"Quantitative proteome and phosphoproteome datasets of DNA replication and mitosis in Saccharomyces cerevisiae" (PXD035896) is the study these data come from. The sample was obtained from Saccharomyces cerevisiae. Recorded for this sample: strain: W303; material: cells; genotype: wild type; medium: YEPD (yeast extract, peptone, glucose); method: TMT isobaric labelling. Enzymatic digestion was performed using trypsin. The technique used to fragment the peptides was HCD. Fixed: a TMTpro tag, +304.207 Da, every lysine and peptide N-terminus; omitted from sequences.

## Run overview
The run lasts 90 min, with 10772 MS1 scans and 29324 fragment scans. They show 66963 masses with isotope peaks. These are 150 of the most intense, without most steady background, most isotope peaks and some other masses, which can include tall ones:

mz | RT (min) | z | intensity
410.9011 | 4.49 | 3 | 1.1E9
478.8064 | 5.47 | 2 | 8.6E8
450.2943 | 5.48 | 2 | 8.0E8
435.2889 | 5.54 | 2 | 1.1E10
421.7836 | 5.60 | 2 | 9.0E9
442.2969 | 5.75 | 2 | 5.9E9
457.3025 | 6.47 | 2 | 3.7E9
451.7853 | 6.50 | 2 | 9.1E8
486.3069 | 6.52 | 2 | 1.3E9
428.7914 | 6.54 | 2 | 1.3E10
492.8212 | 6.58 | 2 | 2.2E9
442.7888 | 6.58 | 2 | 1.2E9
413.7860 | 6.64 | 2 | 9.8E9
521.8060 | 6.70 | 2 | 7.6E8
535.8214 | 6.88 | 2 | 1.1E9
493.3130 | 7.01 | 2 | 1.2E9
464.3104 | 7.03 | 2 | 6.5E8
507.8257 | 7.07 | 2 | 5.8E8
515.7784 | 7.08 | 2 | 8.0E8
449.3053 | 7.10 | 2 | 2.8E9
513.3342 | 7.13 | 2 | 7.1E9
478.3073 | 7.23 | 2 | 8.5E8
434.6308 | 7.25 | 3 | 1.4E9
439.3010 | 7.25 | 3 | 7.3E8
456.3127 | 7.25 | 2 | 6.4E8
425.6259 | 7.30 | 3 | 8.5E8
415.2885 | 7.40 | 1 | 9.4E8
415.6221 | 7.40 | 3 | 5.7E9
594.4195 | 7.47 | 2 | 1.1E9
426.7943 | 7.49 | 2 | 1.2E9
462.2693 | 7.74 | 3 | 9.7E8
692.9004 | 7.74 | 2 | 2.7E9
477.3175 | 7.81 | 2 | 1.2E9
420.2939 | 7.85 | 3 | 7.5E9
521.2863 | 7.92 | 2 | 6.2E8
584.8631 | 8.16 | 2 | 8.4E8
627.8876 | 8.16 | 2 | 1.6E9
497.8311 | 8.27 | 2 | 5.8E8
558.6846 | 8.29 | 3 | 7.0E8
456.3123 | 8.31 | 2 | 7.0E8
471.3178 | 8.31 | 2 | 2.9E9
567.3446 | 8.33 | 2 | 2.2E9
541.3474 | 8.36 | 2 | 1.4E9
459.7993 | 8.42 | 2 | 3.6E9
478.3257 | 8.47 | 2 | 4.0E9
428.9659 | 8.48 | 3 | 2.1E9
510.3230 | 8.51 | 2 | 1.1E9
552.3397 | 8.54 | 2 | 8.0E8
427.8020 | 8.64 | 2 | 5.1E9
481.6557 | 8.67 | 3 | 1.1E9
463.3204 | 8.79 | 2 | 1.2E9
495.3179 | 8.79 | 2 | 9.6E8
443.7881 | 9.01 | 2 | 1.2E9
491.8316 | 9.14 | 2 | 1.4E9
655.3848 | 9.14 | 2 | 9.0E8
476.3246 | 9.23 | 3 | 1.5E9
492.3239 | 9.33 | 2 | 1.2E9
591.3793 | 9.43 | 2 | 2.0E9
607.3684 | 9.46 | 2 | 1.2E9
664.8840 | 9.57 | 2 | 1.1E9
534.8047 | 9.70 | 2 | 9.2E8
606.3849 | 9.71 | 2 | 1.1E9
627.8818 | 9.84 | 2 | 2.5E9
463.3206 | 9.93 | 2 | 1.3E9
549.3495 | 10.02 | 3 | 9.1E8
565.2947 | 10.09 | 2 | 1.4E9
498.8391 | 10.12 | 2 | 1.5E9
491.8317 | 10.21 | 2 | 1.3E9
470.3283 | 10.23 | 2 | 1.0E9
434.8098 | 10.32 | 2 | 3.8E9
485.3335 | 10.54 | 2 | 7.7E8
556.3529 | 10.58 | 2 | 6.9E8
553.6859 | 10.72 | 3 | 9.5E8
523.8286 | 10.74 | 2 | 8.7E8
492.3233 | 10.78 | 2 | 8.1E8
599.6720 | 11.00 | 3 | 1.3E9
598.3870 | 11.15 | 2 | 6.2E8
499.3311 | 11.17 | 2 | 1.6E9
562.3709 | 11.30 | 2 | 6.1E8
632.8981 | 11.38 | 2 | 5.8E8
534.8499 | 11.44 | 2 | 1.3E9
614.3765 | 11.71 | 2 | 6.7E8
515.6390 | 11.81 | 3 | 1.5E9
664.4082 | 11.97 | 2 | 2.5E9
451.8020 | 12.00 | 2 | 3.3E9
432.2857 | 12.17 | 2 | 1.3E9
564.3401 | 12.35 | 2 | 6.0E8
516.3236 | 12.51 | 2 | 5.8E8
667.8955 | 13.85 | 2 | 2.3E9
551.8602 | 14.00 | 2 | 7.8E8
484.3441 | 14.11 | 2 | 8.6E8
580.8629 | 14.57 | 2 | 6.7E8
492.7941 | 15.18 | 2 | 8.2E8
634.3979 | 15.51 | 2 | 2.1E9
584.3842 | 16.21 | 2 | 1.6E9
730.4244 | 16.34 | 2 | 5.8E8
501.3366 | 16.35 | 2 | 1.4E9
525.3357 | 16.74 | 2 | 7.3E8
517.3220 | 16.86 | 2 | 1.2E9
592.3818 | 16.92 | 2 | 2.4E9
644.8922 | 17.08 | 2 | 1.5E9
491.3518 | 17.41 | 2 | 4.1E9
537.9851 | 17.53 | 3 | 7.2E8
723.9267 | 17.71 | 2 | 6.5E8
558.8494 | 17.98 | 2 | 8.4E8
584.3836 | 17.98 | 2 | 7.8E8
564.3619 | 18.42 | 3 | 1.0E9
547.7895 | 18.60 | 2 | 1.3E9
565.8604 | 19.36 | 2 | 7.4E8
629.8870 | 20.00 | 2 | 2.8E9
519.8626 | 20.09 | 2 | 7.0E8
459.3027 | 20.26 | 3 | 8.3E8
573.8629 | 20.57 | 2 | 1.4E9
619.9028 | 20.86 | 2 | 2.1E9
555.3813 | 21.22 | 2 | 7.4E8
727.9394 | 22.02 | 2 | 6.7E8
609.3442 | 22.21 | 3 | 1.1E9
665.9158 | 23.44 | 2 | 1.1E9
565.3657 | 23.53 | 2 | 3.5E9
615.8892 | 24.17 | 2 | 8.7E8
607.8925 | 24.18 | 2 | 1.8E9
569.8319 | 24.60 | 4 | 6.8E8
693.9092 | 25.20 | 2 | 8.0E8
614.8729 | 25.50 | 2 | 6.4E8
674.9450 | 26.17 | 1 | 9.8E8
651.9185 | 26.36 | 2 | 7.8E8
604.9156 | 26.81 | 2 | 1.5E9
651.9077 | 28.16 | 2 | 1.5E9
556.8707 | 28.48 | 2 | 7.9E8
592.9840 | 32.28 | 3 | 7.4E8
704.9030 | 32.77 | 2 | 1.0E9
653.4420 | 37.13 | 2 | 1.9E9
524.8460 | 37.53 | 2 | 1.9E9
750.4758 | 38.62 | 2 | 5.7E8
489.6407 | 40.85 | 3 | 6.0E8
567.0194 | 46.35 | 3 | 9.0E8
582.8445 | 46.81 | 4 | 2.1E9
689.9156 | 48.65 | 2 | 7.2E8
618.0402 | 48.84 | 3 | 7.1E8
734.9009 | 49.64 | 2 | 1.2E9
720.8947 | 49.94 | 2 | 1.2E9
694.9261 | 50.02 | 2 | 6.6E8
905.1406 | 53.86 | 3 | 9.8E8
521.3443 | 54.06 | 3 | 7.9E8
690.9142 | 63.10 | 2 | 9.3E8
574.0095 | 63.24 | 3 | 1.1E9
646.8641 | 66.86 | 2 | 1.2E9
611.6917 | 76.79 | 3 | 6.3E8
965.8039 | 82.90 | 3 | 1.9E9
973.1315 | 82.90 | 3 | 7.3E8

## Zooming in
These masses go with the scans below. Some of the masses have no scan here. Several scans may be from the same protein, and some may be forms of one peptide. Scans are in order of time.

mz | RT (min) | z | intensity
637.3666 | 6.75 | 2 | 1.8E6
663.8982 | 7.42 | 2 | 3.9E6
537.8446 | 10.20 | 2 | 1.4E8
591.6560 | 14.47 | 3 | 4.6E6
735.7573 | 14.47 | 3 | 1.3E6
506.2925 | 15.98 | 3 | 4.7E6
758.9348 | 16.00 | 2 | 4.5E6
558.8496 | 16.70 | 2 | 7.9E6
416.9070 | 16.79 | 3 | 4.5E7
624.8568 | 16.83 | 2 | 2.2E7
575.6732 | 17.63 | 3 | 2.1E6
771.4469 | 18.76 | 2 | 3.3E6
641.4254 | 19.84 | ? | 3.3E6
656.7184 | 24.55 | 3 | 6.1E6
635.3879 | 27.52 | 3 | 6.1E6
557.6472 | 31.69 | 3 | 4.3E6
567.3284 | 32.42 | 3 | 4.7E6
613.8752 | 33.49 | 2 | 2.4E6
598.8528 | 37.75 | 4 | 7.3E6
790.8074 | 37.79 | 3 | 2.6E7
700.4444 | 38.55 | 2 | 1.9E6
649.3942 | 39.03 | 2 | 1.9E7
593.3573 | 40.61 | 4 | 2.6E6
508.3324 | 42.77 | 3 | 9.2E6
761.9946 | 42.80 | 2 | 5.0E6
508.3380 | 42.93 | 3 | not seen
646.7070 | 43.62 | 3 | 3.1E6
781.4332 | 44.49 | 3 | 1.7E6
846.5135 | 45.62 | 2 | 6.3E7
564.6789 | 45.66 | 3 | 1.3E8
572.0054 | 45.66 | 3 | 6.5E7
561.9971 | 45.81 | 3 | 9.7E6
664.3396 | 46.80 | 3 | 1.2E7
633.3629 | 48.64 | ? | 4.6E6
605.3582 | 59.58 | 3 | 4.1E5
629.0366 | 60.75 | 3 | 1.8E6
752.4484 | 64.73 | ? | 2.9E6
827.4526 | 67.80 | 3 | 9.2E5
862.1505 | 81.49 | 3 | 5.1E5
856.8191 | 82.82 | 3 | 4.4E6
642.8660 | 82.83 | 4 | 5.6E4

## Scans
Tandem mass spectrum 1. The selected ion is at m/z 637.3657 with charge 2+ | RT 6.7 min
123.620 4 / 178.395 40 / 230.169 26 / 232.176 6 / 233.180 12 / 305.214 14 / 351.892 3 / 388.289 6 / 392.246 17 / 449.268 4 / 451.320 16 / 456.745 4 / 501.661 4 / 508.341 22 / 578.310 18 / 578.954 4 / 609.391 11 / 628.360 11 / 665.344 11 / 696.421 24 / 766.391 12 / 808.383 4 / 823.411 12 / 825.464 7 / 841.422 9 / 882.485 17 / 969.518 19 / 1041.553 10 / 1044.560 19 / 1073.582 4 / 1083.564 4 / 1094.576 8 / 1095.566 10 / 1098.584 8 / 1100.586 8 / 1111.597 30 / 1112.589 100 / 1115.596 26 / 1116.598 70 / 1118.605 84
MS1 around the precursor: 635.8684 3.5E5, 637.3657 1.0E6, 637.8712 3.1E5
Candidate: SGESTGK - 0.99
Annotated peaks:
305.214: cleaved tag
392.246: b(1)
449.268: b(2)
451.320: y(1)
508.341: y(2)
578.310: b(3)
609.391: y(3)
628.360: precursor-H2O²⁺
665.344: b(4)
696.421: y(4)
766.391: b(5)
823.411: b(6)
825.464: y(5)
882.485: y(6)

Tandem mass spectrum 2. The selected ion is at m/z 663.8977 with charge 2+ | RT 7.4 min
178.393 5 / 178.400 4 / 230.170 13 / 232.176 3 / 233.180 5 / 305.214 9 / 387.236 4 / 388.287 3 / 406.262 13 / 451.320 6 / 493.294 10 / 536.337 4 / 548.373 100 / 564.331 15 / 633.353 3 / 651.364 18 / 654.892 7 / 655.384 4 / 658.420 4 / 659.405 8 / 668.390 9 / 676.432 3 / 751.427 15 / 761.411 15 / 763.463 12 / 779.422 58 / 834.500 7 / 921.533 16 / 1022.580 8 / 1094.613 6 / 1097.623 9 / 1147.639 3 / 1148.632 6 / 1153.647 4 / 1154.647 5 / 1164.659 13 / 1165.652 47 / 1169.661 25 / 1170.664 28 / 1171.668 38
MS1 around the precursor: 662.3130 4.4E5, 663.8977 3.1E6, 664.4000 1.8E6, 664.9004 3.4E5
Candidate: TSASQPK - 0.99
Annotated peaks:
305.214: cleaved tag
406.262: b(1)
451.320: y(1)
493.294: b(2)
536.337: a(3)
548.373: y(2)
564.331: b(3)
633.353: b(4)-H2O
651.364: b(4)
654.892: precursor-H2O²⁺
655.384: precursor-NH3²⁺
658.420: y(3)-H2O
659.405: y(3)-NH3
676.432: y(3)
751.427: a(5)
761.411: b(5)-H2O
763.463: y(4)
779.422: b(5)
834.500: y(5)
921.533: y(6)

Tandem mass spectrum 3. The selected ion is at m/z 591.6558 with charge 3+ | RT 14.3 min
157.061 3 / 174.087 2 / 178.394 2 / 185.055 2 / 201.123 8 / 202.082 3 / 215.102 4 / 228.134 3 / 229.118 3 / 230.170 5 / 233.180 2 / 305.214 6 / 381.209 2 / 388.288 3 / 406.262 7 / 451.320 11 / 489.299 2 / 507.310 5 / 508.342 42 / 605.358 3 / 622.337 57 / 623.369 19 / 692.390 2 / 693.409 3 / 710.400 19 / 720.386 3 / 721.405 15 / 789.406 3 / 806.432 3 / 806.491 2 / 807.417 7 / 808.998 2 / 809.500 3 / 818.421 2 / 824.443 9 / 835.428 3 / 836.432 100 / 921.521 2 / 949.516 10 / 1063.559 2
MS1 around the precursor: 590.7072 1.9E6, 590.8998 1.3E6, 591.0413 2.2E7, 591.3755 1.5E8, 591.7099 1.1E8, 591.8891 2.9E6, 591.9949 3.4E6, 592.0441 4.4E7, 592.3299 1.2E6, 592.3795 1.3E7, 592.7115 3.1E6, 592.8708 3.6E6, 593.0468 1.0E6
Candidate: TTDVDLNSDGK - 0.99
Annotated peaks:
174.087: int NS-CO
201.123: int DL-CO
202.082: int NS
215.102: int DV
228.134: int LN
229.118: int DL
305.214: cleaved tag
406.262: b(1)
451.320: y(1)
489.299: b(2)-H2O
507.310: b(2)
508.342: y(2)
605.358: y(3)-H2O
622.337: b(3)
623.369: y(3)
692.390: y(4)-H2O
693.409: a(4)
710.400: y(4)
721.405: b(4)
806.432: y(5)-H2O
807.417: y(5)-NH3
818.421: b(5)-H2O
824.443: y(5)
836.432: b(5)
921.521: a(6)
949.516: b(6)
1063.559: b(7)

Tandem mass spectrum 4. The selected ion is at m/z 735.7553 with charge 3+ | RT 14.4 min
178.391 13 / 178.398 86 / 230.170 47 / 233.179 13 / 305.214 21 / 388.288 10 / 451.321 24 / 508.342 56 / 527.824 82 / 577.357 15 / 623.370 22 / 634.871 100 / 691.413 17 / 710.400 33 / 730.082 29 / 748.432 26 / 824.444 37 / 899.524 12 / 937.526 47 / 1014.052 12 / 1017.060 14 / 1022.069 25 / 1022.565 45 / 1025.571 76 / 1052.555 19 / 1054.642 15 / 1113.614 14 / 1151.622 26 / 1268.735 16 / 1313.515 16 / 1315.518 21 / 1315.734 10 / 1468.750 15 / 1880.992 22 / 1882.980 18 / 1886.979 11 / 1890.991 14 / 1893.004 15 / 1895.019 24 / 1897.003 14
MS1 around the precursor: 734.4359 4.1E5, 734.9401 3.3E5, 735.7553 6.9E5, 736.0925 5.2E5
Compared with scan 3, the neutral mass is about 432.30 Da heavier. Recurring here: that scan's y(1), y(2), y(3), y(4) and y(5). Moved by the same mass: scan 3's b(3) to 1054.642 (b(4) here), b(5) to 1268.735 (b(6) here).
Candidate: KTTDVDLNSDGK - 0.99
Annotated peaks:
305.214: cleaved tag
451.321: y(1)
508.342: y(2)
527.824: b(4)²⁺
577.357: b(5)²⁺
623.370: y(3)
634.871: b(6)²⁺
691.413: b(7)²⁺
710.400: y(4)
730.082: precursor-NH3³⁺
748.432: b(8)²⁺
824.444: y(5)
937.526: y(6)
1052.555: y(7)
1054.642: b(4)
1151.622: y(8)
1268.735: b(6)
1468.750: y(11)

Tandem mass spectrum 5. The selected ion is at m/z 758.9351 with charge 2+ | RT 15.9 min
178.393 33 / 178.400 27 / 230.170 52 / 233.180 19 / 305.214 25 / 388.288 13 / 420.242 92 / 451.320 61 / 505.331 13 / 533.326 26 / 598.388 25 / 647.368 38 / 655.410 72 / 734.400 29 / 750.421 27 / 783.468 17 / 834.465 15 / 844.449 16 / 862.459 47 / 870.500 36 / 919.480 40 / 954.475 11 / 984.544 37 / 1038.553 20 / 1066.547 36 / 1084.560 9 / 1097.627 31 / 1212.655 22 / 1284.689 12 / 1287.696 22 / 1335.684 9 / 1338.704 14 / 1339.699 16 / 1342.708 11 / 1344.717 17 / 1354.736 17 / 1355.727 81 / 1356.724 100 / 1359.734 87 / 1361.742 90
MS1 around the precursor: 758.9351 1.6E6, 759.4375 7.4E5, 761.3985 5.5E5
Candidate: DINSQGFK - 0.99
Annotated peaks:
305.214: cleaved tag
420.242: b(1)
451.320: y(1)
505.331: a(2)
533.326: b(2)
598.388: y(2)
647.368: b(3)
655.410: y(3)
734.400: b(4)
750.421: precursor-NH3²⁺
783.468: y(4)
834.465: a(5)
844.449: b(5)-H2O
862.459: b(5)
870.500: y(5)
919.480: b(6)
984.544: y(6)
1038.553: a(7)
1066.547: b(7)
1097.627: y(7)

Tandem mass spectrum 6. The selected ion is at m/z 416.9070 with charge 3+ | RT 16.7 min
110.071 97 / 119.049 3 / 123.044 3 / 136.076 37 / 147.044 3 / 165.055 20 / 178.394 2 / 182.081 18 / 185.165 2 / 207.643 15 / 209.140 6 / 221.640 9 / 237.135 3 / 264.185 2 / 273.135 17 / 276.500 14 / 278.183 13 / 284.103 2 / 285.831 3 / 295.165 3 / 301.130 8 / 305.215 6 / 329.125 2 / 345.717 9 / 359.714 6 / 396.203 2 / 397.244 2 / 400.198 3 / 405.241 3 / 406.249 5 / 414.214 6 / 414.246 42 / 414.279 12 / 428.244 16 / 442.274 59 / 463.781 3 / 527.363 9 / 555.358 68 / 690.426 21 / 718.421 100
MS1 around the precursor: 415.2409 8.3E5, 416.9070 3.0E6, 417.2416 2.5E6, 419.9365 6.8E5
Candidate: HLYHVLY - 0.95
Annotated peaks:
110.071: immonium H
136.076: immonium Y
182.081: y(1)
209.140: int HV-CO
221.640: b(1)²⁺
237.135: int HV
273.135: int YH-CO
278.183: b(2)²⁺
295.165: y(2)
301.130: int YH
305.215: cleaved tag
359.714: b(3)²⁺
400.198: int YHV
414.214: int LYH
414.279: a(1)
428.244: b(4)²⁺
442.274: b(1)
527.363: a(2)
555.358: b(2)
690.426: a(3)
718.421: b(3)

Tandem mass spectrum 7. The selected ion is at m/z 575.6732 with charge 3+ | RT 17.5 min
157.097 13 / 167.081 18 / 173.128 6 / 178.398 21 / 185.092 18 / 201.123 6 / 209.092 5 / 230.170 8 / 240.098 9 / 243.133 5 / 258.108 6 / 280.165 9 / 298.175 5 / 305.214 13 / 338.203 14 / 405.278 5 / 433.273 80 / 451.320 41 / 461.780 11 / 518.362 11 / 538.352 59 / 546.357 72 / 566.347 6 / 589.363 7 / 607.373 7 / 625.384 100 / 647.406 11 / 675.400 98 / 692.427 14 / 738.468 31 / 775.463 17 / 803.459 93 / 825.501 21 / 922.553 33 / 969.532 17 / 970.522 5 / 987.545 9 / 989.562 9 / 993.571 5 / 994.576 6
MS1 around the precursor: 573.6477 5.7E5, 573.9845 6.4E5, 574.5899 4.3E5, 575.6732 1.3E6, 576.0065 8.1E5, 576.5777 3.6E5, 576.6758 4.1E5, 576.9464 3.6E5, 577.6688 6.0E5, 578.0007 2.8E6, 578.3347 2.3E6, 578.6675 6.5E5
Candidate: QIEQPSLSSK - 0.99
Annotated peaks:
157.097: int PS-CO
167.081: int PS-H2O
173.128: int SL-CO
185.092: int PS
201.123: int SL
240.098: int EQ-H2O
243.133: int IE
258.108: int EQ
280.165: int PSL-H2O
298.175: int PSL
305.214: cleaved tag
405.278: a(1)
433.273: b(1)
451.320: y(1)
461.780: y(6)²⁺
518.362: a(2)
538.352: y(2)
546.357: b(2)
607.373: y(3)-H2O
625.384: y(3)
647.406: a(3)
675.400: b(3)
738.468: y(4)
775.463: a(4)
803.459: b(4)
825.501: y(5)
922.553: y(6)
969.532: b(6)-H2O
970.522: b(6)-NH3
987.545: b(6)

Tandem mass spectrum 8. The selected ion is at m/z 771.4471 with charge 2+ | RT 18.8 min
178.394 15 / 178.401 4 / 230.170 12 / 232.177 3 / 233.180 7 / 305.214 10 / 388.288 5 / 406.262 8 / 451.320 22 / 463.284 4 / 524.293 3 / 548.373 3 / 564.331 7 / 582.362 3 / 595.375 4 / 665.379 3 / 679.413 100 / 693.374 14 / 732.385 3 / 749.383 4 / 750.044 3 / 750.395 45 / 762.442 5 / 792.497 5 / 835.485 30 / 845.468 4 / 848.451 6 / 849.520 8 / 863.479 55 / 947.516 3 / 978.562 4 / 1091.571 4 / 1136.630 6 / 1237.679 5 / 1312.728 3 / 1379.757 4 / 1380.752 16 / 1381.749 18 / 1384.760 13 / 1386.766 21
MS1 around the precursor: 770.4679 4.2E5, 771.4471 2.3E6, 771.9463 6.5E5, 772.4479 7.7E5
Candidate: TGTEGIPMK - 0.99
Annotated peaks:
305.214: cleaved tag
406.262: b(1)
451.320: y(1)
463.284: b(2)
564.331: b(3)
582.362: y(2)
665.379: a(4)
679.413: y(3)
693.374: b(4)
732.385: b(5)-H2O
750.395: b(5)
762.442: precursor-H2O²⁺
792.497: y(4)
835.485: a(6)
845.468: b(6)-H2O
849.520: y(5)
863.479: b(6)
978.562: y(6)
1091.571: b(8)
1136.630: y(8)

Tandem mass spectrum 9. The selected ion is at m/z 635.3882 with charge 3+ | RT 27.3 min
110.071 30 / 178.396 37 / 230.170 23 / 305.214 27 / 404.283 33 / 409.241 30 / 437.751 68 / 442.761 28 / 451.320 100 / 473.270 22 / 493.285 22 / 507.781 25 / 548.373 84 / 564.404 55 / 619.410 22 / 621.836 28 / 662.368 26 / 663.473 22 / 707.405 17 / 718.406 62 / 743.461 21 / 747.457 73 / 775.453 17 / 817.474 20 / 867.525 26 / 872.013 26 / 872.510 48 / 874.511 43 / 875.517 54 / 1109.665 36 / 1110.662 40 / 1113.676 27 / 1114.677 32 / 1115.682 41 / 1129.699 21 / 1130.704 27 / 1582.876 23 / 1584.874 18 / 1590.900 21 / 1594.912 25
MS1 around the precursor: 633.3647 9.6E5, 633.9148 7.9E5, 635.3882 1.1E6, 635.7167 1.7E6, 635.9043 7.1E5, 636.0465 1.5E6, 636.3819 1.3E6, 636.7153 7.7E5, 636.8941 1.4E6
Candidate: DIELPTQPVRK - 0.90
Annotated peaks:
305.214: cleaved tag
451.320: y(1)
662.368: b(3)
747.457: a(4)
775.453: b(4)
872.510: b(5)
1129.699: y(7)
1130.704: y(7)+i

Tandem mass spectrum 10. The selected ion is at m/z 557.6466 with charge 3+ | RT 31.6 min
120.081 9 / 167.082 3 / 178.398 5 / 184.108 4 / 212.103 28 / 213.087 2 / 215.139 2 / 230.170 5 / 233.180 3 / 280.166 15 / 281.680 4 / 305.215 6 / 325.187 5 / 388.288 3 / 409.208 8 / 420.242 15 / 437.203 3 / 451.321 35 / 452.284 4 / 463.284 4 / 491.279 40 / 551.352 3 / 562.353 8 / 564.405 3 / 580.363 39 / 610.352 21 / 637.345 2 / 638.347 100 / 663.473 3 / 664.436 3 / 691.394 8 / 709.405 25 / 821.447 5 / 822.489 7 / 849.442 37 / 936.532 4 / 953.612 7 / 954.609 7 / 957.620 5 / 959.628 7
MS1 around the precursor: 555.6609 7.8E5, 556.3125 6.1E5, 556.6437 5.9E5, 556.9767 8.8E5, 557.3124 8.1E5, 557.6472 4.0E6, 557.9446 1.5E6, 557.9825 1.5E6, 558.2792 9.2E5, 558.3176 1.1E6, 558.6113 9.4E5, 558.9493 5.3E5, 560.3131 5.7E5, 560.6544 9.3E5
Candidate: DAFPNLEEK - 0.99
Annotated peaks:
120.081: immonium F
184.108: int PN-CO
212.103: int PN
281.680: y(2)-H2O²⁺
305.215: cleaved tag
325.187: int PNL
420.242: b(1)
451.321: y(1)
463.284: a(2)
491.279: b(2)
562.353: y(2)-H2O
580.363: y(2)
610.352: a(3)
638.347: b(3)
691.394: y(3)-H2O
709.405: y(3)
821.447: a(5)
822.489: y(4)
849.442: b(5)
936.532: y(5)

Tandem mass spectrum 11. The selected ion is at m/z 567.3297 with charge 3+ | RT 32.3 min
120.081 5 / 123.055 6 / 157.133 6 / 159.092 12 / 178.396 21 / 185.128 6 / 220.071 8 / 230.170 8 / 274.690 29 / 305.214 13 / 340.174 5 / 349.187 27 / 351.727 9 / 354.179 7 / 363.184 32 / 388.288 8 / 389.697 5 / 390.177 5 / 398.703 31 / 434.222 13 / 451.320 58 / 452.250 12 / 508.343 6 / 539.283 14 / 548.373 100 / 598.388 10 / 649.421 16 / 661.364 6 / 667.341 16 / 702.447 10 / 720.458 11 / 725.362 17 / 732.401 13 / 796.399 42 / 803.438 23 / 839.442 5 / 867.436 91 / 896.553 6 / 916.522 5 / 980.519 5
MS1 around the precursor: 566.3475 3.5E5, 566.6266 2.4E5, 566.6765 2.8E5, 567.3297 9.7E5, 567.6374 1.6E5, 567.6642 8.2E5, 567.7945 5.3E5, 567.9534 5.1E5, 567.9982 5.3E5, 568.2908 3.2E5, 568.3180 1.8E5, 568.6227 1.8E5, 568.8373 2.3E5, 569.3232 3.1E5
Candidate: M(ox)SWAAIATPK - 0.99
Annotated peaks:
157.133: int AI-CO
159.092: immonium W
185.128: int AI
274.690: y(2)²⁺
305.214: cleaved tag
351.727: y(4)-H2O²⁺
451.320: y(1)
452.250: b(1)
539.283: b(2)
548.373: y(2)
649.421: y(3)
661.364: b(3)-CH4SO
702.447: y(4)-H2O
720.458: y(4)
725.362: b(3)
732.401: b(4)-CH4SO
796.399: b(4)
803.438: b(5)-CH4SO
839.442: a(5)
867.436: b(5)
916.522: b(6)-CH4SO
980.519: b(6)

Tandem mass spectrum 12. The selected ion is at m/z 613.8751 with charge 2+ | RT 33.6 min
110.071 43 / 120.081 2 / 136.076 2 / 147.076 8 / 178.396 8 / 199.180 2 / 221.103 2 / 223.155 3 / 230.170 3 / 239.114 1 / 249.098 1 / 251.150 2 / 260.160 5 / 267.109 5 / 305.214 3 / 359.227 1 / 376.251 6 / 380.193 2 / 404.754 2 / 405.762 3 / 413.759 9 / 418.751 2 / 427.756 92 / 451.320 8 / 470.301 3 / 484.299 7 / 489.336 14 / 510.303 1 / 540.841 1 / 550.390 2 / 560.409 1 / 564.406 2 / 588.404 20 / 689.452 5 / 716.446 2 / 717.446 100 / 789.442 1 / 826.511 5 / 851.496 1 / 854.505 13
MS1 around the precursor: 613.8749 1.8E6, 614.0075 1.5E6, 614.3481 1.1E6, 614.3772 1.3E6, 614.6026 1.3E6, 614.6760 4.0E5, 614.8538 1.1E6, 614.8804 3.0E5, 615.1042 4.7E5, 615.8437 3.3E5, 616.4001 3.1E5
Candidate: ALVEHIIQ - 0.99
Annotated peaks:
110.071: immonium H
147.076: y(1)
223.155: int HI-CO
239.114: int EH-CO
249.098: int EH-H2O
251.150: int HI
260.160: y(2)
267.109: int EH
305.214: cleaved tag
376.251: b(1)
380.193: int EHI
418.751: b(5)-H2O²⁺
427.756: b(5)²⁺
484.299: b(6)²⁺
489.336: b(2)
510.303: y(4)
540.841: b(7)²⁺
560.409: a(3)
588.404: b(3)
689.452: a(4)
717.446: b(4)
826.511: a(5)
851.496: y(7)
854.505: b(5)

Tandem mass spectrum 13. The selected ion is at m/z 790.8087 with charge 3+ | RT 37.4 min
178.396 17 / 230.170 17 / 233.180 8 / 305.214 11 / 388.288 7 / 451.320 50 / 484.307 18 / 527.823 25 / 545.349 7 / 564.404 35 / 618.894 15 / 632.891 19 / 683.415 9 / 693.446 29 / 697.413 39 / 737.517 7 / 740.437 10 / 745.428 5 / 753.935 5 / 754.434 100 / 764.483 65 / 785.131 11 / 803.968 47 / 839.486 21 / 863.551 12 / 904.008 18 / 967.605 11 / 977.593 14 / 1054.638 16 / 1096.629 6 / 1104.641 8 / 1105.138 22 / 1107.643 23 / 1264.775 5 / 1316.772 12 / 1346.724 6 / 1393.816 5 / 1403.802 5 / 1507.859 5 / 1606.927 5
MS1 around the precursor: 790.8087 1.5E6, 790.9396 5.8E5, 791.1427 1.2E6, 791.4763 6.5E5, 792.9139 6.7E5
Candidate: KTESPLENVAELK - 0.99
Annotated peaks:
305.214: cleaved tag
451.320: y(1)
484.307: b(3)²⁺
527.823: b(4)²⁺
564.404: y(2)
632.891: b(6)²⁺
693.446: y(3)
697.413: b(7)²⁺
737.517: b(1)
745.428: b(8)-H2O²⁺
754.434: b(8)²⁺
764.483: y(4)
785.131: precursor-NH3³⁺
803.968: b(9)²⁺
839.486: b(10)²⁺
863.551: y(5)
904.008: b(11)²⁺
967.605: b(3)
977.593: y(6)
1054.638: b(4)
1264.775: b(6)
1316.772: y(9)
1393.816: b(7)
1403.802: y(10)
1507.859: b(8)
1606.927: b(9)

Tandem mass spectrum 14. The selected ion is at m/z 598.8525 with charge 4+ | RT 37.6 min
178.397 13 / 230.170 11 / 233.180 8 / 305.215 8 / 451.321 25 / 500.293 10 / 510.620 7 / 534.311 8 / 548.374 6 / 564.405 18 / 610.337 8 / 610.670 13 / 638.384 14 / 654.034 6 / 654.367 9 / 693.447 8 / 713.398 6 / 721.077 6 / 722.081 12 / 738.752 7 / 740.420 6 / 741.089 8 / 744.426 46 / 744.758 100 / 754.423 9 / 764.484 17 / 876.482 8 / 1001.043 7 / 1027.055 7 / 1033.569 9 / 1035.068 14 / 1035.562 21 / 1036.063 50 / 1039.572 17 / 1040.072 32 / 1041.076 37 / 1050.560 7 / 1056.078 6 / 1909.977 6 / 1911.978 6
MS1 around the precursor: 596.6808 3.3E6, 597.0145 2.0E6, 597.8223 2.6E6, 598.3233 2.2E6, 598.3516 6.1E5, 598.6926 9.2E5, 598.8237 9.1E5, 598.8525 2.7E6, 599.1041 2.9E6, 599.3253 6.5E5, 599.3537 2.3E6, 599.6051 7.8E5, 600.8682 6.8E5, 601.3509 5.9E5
Candidate: unknown

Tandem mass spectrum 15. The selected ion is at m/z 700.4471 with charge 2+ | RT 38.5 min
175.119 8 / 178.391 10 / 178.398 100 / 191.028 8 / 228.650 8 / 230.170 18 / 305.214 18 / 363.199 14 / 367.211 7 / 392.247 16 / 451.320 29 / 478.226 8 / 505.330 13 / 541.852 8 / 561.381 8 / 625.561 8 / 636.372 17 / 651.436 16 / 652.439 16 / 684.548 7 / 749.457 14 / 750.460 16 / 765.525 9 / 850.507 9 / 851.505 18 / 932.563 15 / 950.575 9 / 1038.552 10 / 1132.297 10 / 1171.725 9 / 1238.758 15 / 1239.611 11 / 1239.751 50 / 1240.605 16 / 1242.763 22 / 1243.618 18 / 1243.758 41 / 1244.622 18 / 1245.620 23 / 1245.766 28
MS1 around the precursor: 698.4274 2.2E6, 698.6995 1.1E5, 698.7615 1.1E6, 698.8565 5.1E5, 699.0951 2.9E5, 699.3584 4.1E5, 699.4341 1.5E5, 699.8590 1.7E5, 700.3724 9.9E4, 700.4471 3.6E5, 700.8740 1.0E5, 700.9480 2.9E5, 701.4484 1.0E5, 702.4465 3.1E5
Candidate: SLMLTVK - 0.98
Annotated peaks:
305.214: cleaved tag
392.247: b(1)
451.320: y(1)
505.330: b(2)
636.372: b(3)
651.436: y(3)
749.457: b(4)
850.507: b(5)

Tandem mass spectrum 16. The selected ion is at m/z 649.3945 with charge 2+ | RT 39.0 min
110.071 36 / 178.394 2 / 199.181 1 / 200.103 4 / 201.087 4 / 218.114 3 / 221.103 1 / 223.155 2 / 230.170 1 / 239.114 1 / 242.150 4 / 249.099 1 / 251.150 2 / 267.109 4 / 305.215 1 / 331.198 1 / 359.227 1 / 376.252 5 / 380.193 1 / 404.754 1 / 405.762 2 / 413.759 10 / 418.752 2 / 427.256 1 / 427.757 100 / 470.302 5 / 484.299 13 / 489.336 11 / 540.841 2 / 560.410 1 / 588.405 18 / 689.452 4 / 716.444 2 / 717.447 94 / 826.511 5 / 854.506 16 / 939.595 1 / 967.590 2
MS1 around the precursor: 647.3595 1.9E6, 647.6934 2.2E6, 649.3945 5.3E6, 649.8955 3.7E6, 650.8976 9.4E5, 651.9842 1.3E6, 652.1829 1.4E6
Relative to scan 12, the neutral mass is about 71.04 Da heavier. Shared peaks include scan 12's b(1), b(2), b(3), b(4), b(5), b(5)²⁺, b(6)²⁺ and b(7)²⁺. Moved by the same mass: scan 12's y(1) to 218.114 (y(2) here), y(2) to 331.198 (y(3) here).
Candidate: ALVEHIIQA - 0.99
Annotated peaks:
110.071: immonium H
200.103: y(2)-H2O
201.087: y(2)-NH3
218.114: y(2)
223.155: int HI-CO
239.114: int EH-CO
242.150: int IQ
249.099: int EH-H2O
251.150: int HI
267.109: int EH
305.215: cleaved tag
331.198: y(3)
376.252: b(1)
380.193: int EHI
418.752: b(5)-H2O²⁺
427.256: y(4)-NH3
427.757: b(5)²⁺
484.299: b(6)²⁺
489.336: b(2)
540.841: b(7)²⁺
560.410: a(3)
588.405: b(3)
689.452: a(4)
717.447: b(4)
826.511: a(5)
854.506: b(5)
939.595: a(6)
967.590: b(6)

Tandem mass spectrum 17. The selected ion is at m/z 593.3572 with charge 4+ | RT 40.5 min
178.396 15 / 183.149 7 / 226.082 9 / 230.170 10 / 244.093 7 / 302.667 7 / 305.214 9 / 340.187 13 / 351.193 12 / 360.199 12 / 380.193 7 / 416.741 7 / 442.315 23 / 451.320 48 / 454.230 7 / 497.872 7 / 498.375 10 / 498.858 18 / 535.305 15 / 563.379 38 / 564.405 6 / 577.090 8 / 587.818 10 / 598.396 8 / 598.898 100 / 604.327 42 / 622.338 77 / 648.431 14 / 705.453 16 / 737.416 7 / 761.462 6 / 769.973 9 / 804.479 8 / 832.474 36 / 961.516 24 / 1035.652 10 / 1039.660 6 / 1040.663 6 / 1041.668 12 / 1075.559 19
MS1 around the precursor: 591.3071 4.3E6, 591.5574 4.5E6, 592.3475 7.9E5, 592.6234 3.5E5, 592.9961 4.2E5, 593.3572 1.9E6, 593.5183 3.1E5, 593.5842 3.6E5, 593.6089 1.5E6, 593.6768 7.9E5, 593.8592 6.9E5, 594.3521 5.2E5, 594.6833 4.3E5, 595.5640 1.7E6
Candidate: TESPLENVAELKK - 0.99
Annotated peaks:
226.082: int EN-H2O
244.093: int EN
305.214: cleaved tag
340.187: int PLE
442.315: y(2)²⁺
451.320: y(1)
454.230: int PLEN
498.858: y(3)²⁺
535.305: b(2)
563.379: y(4)²⁺
598.898: y(5)²⁺
604.327: b(3)-H2O
622.338: b(3)
648.431: y(6)²⁺
705.453: y(7)²⁺
761.462: y(8)-NH3²⁺
769.973: y(8)²⁺
804.479: a(5)
832.474: b(5)
961.516: b(6)
1075.559: b(7)

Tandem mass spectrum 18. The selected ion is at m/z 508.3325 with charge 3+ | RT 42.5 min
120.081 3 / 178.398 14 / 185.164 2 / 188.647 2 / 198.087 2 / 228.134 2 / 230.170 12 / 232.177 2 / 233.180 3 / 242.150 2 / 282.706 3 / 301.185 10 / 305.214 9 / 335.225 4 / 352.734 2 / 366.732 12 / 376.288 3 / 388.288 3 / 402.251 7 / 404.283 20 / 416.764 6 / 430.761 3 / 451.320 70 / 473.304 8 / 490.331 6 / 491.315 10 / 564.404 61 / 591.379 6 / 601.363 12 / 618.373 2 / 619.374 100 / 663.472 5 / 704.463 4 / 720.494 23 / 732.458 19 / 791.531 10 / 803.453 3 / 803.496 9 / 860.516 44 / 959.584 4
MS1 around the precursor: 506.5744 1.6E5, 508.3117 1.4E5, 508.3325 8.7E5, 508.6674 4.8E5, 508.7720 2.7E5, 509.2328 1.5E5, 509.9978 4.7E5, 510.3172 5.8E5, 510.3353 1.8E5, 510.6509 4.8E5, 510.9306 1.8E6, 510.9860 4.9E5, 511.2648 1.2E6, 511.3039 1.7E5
Candidate: VSQIAGVLK - 0.99
Annotated peaks:
228.134: int AGV
242.150: int QI
282.706: y(2)²⁺
305.214: cleaved tag
376.288: a(1)
404.283: b(1)
451.320: y(1)
473.304: b(2)-H2O
491.315: b(2)
564.404: y(2)
591.379: a(3)
601.363: b(3)-H2O
619.374: b(3)
663.472: y(3)
704.463: a(4)
720.494: y(4)
732.458: b(4)
791.531: y(5)
803.496: b(5)
860.516: b(6)
959.584: b(7)

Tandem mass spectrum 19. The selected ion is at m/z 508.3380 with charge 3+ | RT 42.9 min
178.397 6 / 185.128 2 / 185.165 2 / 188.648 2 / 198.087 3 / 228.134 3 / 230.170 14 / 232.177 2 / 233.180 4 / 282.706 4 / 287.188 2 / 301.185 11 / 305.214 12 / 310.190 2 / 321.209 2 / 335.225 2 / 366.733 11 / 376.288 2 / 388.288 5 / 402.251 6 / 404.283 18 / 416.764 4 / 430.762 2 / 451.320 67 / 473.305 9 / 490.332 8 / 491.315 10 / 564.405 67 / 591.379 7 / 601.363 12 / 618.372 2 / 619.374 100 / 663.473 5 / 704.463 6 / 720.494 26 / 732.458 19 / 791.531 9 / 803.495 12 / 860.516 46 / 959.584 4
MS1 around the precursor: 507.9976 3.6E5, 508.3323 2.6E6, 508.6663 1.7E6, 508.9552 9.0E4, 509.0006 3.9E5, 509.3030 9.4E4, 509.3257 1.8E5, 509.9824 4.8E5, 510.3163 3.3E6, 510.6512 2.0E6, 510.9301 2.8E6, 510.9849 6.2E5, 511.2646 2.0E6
Same precursor as scan 18 and at about the same time. Shared peaks include that scan's b(6), b(7), y(1), y(2), y(2)²⁺, y(3), y(4) and y(5).
Candidate: VSQIAGVLK - 0.90
Annotated peaks:
185.128: int IA
228.134: int AGV
282.706: y(2)²⁺
305.214: cleaved tag
376.288: a(1)
404.283: b(1)
451.320: y(1)
473.305: b(2)-H2O
491.315: b(2)
564.405: y(2)
591.379: a(3)
601.363: b(3)-H2O
619.374: b(3)
663.473: y(3)
704.463: a(4)
720.494: y(4)
732.458: b(4)
791.531: y(5)
803.495: b(5)
860.516: b(6)
959.584: b(7)

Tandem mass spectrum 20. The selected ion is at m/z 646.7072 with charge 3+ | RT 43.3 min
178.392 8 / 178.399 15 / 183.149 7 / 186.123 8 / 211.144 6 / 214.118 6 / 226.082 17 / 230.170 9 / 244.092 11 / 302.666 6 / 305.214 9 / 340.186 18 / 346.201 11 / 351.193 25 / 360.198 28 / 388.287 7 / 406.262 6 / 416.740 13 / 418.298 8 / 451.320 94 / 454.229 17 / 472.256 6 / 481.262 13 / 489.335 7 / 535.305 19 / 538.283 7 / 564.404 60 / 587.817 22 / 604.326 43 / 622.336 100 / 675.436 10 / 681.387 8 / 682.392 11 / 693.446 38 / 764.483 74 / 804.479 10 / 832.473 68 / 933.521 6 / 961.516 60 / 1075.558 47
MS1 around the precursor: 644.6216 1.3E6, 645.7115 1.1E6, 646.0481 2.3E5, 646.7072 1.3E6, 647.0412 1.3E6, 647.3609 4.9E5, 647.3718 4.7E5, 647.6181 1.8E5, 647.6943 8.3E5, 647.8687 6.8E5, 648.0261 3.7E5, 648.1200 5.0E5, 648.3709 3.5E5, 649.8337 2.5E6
Against scan 17, this peptide measures about 432.30 Da lighter. Recurring here: scan 17's b(2), b(3), b(5), b(6), b(7) and y(1).
Candidate: TESPLENVAELK - 0.99
Annotated peaks:
183.149: int PL-CO
186.123: int NV-CO
211.144: int PL
214.118: int NV
226.082: int EN-H2O
244.092: int EN
305.214: cleaved tag
340.186: int PLE
406.262: b(1)
451.320: y(1)
454.229: int PLEN
535.305: b(2)
564.404: y(2)
604.326: b(3)-H2O
622.336: b(3)
675.436: y(3)-H2O
693.446: y(3)
764.483: y(4)
804.479: a(5)
832.473: b(5)
933.521: a(6)
961.516: b(6)
1075.558: b(7)

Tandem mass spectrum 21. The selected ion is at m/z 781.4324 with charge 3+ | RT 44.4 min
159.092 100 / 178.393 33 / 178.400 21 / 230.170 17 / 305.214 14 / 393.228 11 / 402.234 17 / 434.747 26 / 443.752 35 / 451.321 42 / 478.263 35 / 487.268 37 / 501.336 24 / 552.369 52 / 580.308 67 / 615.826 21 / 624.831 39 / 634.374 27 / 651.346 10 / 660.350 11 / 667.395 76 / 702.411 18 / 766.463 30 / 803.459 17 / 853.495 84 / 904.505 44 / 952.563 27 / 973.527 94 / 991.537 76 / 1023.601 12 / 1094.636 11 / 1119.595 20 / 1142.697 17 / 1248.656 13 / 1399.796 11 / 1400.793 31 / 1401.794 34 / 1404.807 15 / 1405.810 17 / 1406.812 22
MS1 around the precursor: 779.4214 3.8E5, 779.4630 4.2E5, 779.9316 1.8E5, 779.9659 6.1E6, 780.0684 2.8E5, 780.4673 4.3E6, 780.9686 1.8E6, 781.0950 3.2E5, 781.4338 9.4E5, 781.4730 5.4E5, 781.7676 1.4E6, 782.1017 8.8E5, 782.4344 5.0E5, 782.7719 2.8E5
Candidate: PVSNTTSWAAAVSVDTK - 0.99
Annotated peaks:
159.092: immonium W
305.214: cleaved tag
451.321: y(1)
501.336: b(2)
552.369: y(2)
667.395: y(3)
702.411: b(4)
766.463: y(4)
803.459: b(5)
853.495: y(5)
904.505: b(6)
952.563: y(6)
973.527: b(7)-H2O
991.537: b(7)
1023.601: y(7)
1094.636: y(8)
1248.656: b(9)

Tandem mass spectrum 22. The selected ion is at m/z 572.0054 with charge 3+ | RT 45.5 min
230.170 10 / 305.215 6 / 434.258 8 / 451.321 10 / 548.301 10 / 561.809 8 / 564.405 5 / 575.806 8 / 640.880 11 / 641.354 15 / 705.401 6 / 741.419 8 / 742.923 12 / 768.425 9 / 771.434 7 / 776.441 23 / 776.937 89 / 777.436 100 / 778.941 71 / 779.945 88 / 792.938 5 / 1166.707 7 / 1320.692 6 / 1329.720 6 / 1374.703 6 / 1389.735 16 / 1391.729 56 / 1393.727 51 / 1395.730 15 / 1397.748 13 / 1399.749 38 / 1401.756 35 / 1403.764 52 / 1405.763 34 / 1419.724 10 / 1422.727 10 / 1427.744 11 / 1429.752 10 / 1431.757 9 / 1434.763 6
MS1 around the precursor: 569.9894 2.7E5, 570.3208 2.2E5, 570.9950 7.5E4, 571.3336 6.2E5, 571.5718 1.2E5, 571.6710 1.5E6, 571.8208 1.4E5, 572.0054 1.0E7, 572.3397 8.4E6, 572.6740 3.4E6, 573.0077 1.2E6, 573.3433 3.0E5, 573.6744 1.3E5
Candidate: ENPILQELK with a sodium ion in place of a proton (+21.982 Da) (unlocalised) - 0.25; EVDASSRTLK - 0.05; another sequence or form - 0.70
More than one sequence is compatible with the scan.
Annotated peaks (first sequence):
305.215: cleaved tag
434.258: b(1)
451.321: y(1)
548.301: b(2)
564.405: y(2)
640.880: y(8)²⁺
1166.707: y(7)

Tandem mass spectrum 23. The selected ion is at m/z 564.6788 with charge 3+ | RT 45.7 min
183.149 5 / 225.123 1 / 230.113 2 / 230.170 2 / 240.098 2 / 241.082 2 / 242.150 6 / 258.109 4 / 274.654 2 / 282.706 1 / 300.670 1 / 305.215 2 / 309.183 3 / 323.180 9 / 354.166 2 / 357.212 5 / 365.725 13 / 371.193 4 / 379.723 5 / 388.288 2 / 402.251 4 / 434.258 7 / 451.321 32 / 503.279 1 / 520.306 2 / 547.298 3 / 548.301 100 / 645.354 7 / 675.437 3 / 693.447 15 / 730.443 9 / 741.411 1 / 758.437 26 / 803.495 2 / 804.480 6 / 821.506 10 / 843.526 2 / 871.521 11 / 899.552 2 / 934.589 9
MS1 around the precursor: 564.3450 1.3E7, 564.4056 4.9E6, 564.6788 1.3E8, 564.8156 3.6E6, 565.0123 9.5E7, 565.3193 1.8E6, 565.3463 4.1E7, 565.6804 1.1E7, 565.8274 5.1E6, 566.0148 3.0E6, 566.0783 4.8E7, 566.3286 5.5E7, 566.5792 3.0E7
Candidate: ENPILQELK - 0.99
Annotated peaks:
230.113: int QE-CO
240.098: int QE-H2O
242.150: int LQ
258.109: int QE
282.706: y(2)²⁺
305.215: cleaved tag
371.193: int LQE
402.251: y(4)-H2O²⁺
434.258: b(1)
451.321: y(1)
520.306: a(2)
548.301: b(2)
645.354: b(3)
675.437: y(3)-H2O
693.447: y(3)
730.443: a(4)
741.411: b(4)-NH3
758.437: b(4)
803.495: y(4)-H2O
804.480: y(4)-NH3
821.506: y(4)
843.526: a(5)
871.521: b(5)
934.589: y(5)

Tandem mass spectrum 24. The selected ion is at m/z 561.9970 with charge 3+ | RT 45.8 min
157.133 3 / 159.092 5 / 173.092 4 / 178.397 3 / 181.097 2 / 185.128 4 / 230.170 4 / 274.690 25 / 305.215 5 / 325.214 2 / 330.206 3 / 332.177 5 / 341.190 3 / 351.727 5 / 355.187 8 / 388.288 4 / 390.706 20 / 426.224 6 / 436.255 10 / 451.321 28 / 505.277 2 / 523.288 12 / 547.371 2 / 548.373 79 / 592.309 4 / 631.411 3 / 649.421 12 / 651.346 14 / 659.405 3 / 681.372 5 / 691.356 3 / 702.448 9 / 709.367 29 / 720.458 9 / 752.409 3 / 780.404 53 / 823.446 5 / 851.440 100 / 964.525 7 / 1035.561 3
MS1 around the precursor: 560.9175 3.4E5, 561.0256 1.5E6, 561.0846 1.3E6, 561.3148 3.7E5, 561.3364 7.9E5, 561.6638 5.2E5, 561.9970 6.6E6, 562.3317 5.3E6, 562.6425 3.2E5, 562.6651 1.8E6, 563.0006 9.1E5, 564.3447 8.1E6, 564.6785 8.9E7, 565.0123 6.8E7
Relative to scan 11, this peptide measures about 16.00 Da lighter. The peaks in common include that scan's y(1), y(2), y(2)²⁺, y(3) and y(4). Moved by the same mass: that scan's b(1) to 436.255, b(2) to 523.288, b(3) to 709.367, b(4) to 780.404, b(5) to 851.440.
Candidate: MSWAAIATPK - 0.99
Annotated peaks:
157.133: int AI-CO
159.092: immonium W
173.092: int AT
185.128: int AI
274.690: y(2)²⁺
305.215: cleaved tag
325.214: y(3)²⁺
351.727: y(4)-H2O²⁺
436.255: b(1)
451.321: y(1)
505.277: b(2)-H2O
523.288: b(2)
548.373: y(2)
631.411: y(3)-H2O
649.421: y(3)
681.372: a(3)
691.356: b(3)-H2O
702.448: y(4)-H2O
709.367: b(3)
720.458: y(4)
752.409: a(4)
780.404: b(4)
823.446: a(5)
851.440: b(5)
964.525: b(6)
1035.561: b(7)

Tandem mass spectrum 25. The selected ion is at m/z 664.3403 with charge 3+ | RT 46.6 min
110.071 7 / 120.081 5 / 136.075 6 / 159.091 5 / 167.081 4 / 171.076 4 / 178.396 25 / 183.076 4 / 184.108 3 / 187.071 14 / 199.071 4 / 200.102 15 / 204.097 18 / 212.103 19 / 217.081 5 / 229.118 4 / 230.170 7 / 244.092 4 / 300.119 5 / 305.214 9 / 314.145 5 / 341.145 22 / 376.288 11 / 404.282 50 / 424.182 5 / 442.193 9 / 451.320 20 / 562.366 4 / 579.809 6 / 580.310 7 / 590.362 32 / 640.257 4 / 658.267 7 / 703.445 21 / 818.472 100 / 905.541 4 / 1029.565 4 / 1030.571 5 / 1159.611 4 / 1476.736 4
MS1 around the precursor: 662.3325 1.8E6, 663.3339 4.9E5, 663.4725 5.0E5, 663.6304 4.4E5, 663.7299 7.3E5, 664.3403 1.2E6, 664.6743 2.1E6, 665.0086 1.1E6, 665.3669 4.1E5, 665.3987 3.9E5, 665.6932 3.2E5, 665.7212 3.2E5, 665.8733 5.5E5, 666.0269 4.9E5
Candidate: VWLDPNETSEIAQAN - 0.90
Annotated peaks:
159.091: immonium W
184.108: int PN-CO
187.071: y(2)-NH3
199.071: int SE-H2O
200.102: int AQ
204.097: y(2)
212.103: int PN
217.081: int SE
229.118: int LD
244.092: int NE
305.214: cleaved tag
314.145: y(3)-H2O
341.145: int PNE
376.288: a(1)
404.282: b(1)
442.193: int PNET
562.366: a(2)
590.362: b(2)
658.267: int PNETSE
703.445: b(3)
818.472: b(4)
1029.565: b(6)
1030.571: b(6)+i

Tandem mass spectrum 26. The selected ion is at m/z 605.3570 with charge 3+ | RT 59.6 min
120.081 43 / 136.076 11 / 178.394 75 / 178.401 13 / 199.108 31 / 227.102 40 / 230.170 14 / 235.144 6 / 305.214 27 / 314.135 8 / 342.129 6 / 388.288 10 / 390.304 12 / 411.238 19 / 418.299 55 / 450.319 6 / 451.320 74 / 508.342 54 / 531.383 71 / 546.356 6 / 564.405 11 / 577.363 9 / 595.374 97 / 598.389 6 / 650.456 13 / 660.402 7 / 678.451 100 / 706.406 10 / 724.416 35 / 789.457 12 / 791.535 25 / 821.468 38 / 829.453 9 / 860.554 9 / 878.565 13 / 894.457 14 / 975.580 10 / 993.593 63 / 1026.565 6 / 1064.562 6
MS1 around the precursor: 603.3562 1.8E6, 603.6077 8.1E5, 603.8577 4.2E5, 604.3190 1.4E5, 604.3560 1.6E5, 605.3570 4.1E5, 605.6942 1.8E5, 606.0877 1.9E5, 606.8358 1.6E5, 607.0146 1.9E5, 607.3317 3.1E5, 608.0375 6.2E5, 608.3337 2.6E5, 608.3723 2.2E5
Candidate: LLFLSDPESGK - 0.99
Annotated peaks:
120.081: immonium F
199.108: int PE-CO
227.102: int PE
305.214: cleaved tag
314.135: int PES
342.129: int DPE
390.304: a(1)
411.238: y(5)²⁺
418.299: b(1)
451.320: y(1)
508.342: y(2)
531.383: b(2)
577.363: y(3)-H2O
595.374: y(3)
650.456: a(3)
678.451: b(3)
706.406: y(4)-H2O
724.416: y(4)
791.535: b(4)
821.468: y(5)
860.554: b(5)-H2O
878.565: b(5)
975.580: b(6)-H2O
993.593: b(6)

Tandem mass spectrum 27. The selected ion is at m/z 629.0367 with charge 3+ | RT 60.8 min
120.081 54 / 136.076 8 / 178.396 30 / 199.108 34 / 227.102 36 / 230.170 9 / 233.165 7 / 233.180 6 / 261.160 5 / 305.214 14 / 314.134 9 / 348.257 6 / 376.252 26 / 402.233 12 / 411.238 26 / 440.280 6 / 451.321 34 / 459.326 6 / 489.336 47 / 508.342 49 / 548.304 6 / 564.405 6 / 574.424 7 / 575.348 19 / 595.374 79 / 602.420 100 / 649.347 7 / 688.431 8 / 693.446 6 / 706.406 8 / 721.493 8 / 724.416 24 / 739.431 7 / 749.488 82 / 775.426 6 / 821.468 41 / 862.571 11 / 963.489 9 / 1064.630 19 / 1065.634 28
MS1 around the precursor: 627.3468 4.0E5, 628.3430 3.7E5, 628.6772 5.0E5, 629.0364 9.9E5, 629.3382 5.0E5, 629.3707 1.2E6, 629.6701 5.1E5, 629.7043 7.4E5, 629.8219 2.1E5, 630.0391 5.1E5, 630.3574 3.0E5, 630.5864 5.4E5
Against scan 26, the neutral mass is about 71.04 Da heavier. The peaks in common include that scan's y(1), y(2), y(3), y(4), y(5) and y(5)²⁺. Shifted by that mass: scan 26's b(1) to 489.336 (b(2) here), b(2) to 602.420 (b(3) here), b(3) to 749.488 (b(4) here), b(4) to 862.571 (b(5) here), b(6) to 1064.630 (b(7) here).
Candidate: ALLFLSDPESGK - 0.99
Annotated peaks:
120.081: immonium F
199.108: int PE-CO
227.102: int PE
233.165: int LF-CO
261.160: int LF
305.214: cleaved tag
314.134: int PES
348.257: a(1)
376.252: b(1)
402.233: y(5)-H2O²⁺
411.238: y(5)²⁺
451.321: y(1)
489.336: b(2)
508.342: y(2)
574.424: a(3)
595.374: y(3)
602.420: b(3)
706.406: y(4)-H2O
721.493: a(4)
724.416: y(4)
749.488: b(4)
821.468: y(5)
862.571: b(5)
1064.630: b(7)

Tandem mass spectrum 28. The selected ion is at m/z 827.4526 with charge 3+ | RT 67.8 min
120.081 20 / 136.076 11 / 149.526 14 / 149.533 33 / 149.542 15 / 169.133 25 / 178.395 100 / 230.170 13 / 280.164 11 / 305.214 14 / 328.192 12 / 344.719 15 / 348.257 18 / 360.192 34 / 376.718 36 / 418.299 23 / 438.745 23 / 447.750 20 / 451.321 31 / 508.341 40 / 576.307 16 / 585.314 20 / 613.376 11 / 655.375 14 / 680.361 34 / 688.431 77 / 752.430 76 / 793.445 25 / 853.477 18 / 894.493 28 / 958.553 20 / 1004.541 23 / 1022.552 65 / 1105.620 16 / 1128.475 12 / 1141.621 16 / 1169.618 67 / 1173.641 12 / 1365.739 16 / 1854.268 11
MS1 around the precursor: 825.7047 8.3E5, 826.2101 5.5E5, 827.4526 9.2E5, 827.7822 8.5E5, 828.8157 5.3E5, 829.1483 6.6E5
Candidate: LM(ox)DLTQFPVYVTPM(ox)GK - 0.99
Annotated peaks:
120.081: immonium F
136.076: immonium Y
305.214: cleaved tag
328.192: y(3)²⁺
344.719: y(4)-CH4SO²⁺
360.192: int PVY
376.718: y(4)²⁺
418.299: b(1)
451.321: y(1)
508.341: y(2)
655.375: y(3)
680.361: b(3)
688.431: y(4)-CH4SO
752.430: y(4)
793.445: b(4)
853.477: y(5)
894.493: b(5)
958.553: b(6)-CH4SO
1004.541: b(6)-H2O
1022.552: b(6)
1105.620: b(7)-CH4SO
1141.621: a(7)
1169.618: b(7)
1365.739: b(9)

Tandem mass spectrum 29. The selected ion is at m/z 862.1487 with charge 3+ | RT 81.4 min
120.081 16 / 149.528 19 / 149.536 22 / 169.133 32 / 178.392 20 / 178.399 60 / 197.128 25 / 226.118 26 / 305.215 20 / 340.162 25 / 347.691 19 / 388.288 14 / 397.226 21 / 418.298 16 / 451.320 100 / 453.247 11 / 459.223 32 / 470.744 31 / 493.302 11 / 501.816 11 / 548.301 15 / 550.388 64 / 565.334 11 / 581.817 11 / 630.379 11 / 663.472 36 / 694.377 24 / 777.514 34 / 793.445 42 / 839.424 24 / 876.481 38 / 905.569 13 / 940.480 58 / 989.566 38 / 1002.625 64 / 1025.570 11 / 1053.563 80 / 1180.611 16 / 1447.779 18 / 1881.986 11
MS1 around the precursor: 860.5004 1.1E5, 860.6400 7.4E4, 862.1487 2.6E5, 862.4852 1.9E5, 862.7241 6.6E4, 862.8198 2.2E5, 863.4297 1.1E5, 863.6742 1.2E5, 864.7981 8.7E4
Candidate: M(ox)IEVM(ox)LPVFDAPQNLVK - 0.98
Annotated peaks:
120.081: immonium F
169.133: int PV-CO
197.128: int PV
226.118: int PQ
305.215: cleaved tag
340.162: int PQN
451.320: y(1)
453.247: int PQNL
459.223: int PVFD
493.302: y(6)-NH3²⁺
501.816: y(6)²⁺
550.388: y(2)
565.334: b(2)
630.379: b(3)-CH4SO
663.472: y(3)
694.377: b(3)
777.514: y(4)
793.445: b(4)
876.481: b(5)-CH4SO
905.569: y(5)
940.480: b(5)
989.566: b(6)-CH4SO
1002.625: y(6)
1025.570: a(6)
1053.563: b(6)
1447.779: b(10)-CH4SO

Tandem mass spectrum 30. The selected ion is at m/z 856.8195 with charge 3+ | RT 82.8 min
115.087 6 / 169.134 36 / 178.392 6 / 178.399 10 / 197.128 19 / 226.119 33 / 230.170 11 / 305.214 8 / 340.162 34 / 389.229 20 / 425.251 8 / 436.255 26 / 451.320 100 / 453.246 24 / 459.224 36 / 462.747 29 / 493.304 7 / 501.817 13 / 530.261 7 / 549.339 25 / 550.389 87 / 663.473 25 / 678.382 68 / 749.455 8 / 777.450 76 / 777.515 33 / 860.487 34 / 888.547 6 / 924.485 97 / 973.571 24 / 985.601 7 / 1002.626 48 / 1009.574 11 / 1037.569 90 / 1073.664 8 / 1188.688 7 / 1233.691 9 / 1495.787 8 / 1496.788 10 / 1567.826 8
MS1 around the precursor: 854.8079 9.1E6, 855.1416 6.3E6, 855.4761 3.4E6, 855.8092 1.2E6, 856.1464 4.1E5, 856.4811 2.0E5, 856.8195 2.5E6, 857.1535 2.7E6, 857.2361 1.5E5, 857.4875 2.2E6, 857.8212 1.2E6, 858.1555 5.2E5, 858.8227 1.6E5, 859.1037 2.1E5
Against scan 29, the neutral mass is about 15.99 Da lighter. Recurring here: scan 29's y(1), y(2), y(3), y(4), y(6) and y(6)²⁺. Moved by the same mass: scan 29's b(2) to 549.339, b(3) to 678.382, b(4) to 777.450, b(5) to 924.485, b(6) to 1037.569.
Candidate: MIEVM(ox)LPVFDAPQNLVK - 0.99
Annotated peaks:
169.134: int PV-CO
197.128: int PV
226.119: int PQ
305.214: cleaved tag
340.162: int PQN
436.255: b(1)
451.320: y(1)
453.246: int PQNL
459.224: int PVFD
493.304: y(6)-NH3²⁺
501.817: y(6)²⁺
530.261: int PVFDA
549.339: b(2)
550.389: y(2)
663.473: y(3)
678.382: b(3)
749.455: a(4)
777.450: b(4)
777.515: y(4)
860.487: b(5)-CH4SO
888.547: y(5)-NH3
924.485: b(5)
973.571: b(6)-CH4SO
985.601: y(6)-NH3
1002.626: y(6)
1009.574: a(6)
1037.569: b(6)
1073.664: y(7)
1188.688: y(8)
1233.691: b(8)
1495.787: b(10)
1496.788: b(10)+i

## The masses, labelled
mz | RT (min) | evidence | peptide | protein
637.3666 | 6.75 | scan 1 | SGESTGK | CUE5
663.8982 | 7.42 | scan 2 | TSASQPK | DEF1
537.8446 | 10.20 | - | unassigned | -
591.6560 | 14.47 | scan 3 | TTDVDLNSDGK | CUE5
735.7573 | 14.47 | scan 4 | KTTDVDLNSDGK | CUE5
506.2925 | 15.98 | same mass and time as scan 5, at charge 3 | DINSQGFK | DPM1
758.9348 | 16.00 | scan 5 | DINSQGFK | DPM1
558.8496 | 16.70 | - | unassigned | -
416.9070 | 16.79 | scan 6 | HLYHVLY | RPL19A
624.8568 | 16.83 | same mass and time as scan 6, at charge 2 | HLYHVLY | RPL19A
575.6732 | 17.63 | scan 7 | QIEQPSLSSK | DEF1
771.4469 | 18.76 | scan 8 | TGTEGIPMK | ACS2
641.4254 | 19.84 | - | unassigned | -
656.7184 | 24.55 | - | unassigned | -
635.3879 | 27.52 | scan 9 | DIELPTQPVRK | CUE5
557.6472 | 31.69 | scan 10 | DAFPNLEEK | CUE5
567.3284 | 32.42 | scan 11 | M(ox)SWAAIATPK | DEF1
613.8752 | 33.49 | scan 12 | ALVEHIIQ | RPL19A
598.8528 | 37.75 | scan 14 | unassigned | -
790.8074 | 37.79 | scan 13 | KTESPLENVAELK | DEF1
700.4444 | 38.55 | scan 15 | SLMLTVK | KES1
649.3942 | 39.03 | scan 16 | ALVEHIIQA | RPL19A
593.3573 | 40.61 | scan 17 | TESPLENVAELKK | DEF1
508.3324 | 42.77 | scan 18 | VSQIAGVLK | ACS2
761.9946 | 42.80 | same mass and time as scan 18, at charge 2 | VSQIAGVLK | ACS2
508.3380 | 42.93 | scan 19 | VSQIAGVLK | ACS2
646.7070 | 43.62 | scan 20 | TESPLENVAELK | DEF1
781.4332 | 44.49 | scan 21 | PVSNTTSWAAAVSVDTK | DEF1
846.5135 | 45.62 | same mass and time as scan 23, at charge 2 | ENPILQELK | CUE5
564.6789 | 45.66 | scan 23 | ENPILQELK | CUE5
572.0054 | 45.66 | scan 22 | ENPILQELK with a sodium ion in place of a proton (+21.982 Da) (unlocalised) (only a guess) | CUE5, if the peptide is right
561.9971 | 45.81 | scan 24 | MSWAAIATPK | DEF1
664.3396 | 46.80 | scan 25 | VWLDPNETSEIAQAN | RPL19A
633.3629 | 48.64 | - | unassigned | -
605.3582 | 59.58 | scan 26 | LLFLSDPESGK | CUE5
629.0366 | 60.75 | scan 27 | ALLFLSDPESGK | CUE5
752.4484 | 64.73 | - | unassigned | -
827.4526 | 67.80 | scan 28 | LM(ox)DLTQFPVYVTPM(ox)GK | PDC5
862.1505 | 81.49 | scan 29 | M(ox)IEVM(ox)LPVFDAPQNLVK | PDC5
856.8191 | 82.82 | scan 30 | MIEVM(ox)LPVFDAPQNLVK | PDC5
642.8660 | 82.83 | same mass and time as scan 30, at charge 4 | MIEVM(ox)LPVFDAPQNLVK | PDC5

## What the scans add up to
- Scans 1, 3, 4, 9, 10, 23, 26 and 27: 8 peptides of Ubiquitin-binding protein CUE5 (CUE5, Q08412). These scans cover residues 28-39, 98-115, 134-156 and 348-354 of its 411 residues. Scan 22 may belong here too.
- Scans 2, 7, 11, 13, 17, 20, 21 and 24: 7 peptides of RNA polymerase II degradation factor 1 (DEF1, P35732). These scans cover residues 155-171, 219-228, 234-240, 242-251 and 257-270 of its 738 residues.
- Scans 6, 12, 16 and 25: 4 peptides of Large ribosomal subunit protein eL19A (RPL19A, P0CX82). These scans cover residues 22-36, 118-124 and 137-145 of its 189 residues.
- Scans 8, 18 and 19: 2 peptides of Acetyl-coenzyme A synthetase 2 (ACS2, P52910). These scans cover residues 132-140 and 236-244 of its 683 residues.
- Scans 28, 29 and 30: 2 peptides of Pyruvate decarboxylase isozyme 2 (PDC5, P16467). These scans cover residues 234-249 and 535-551 of its 563 residues.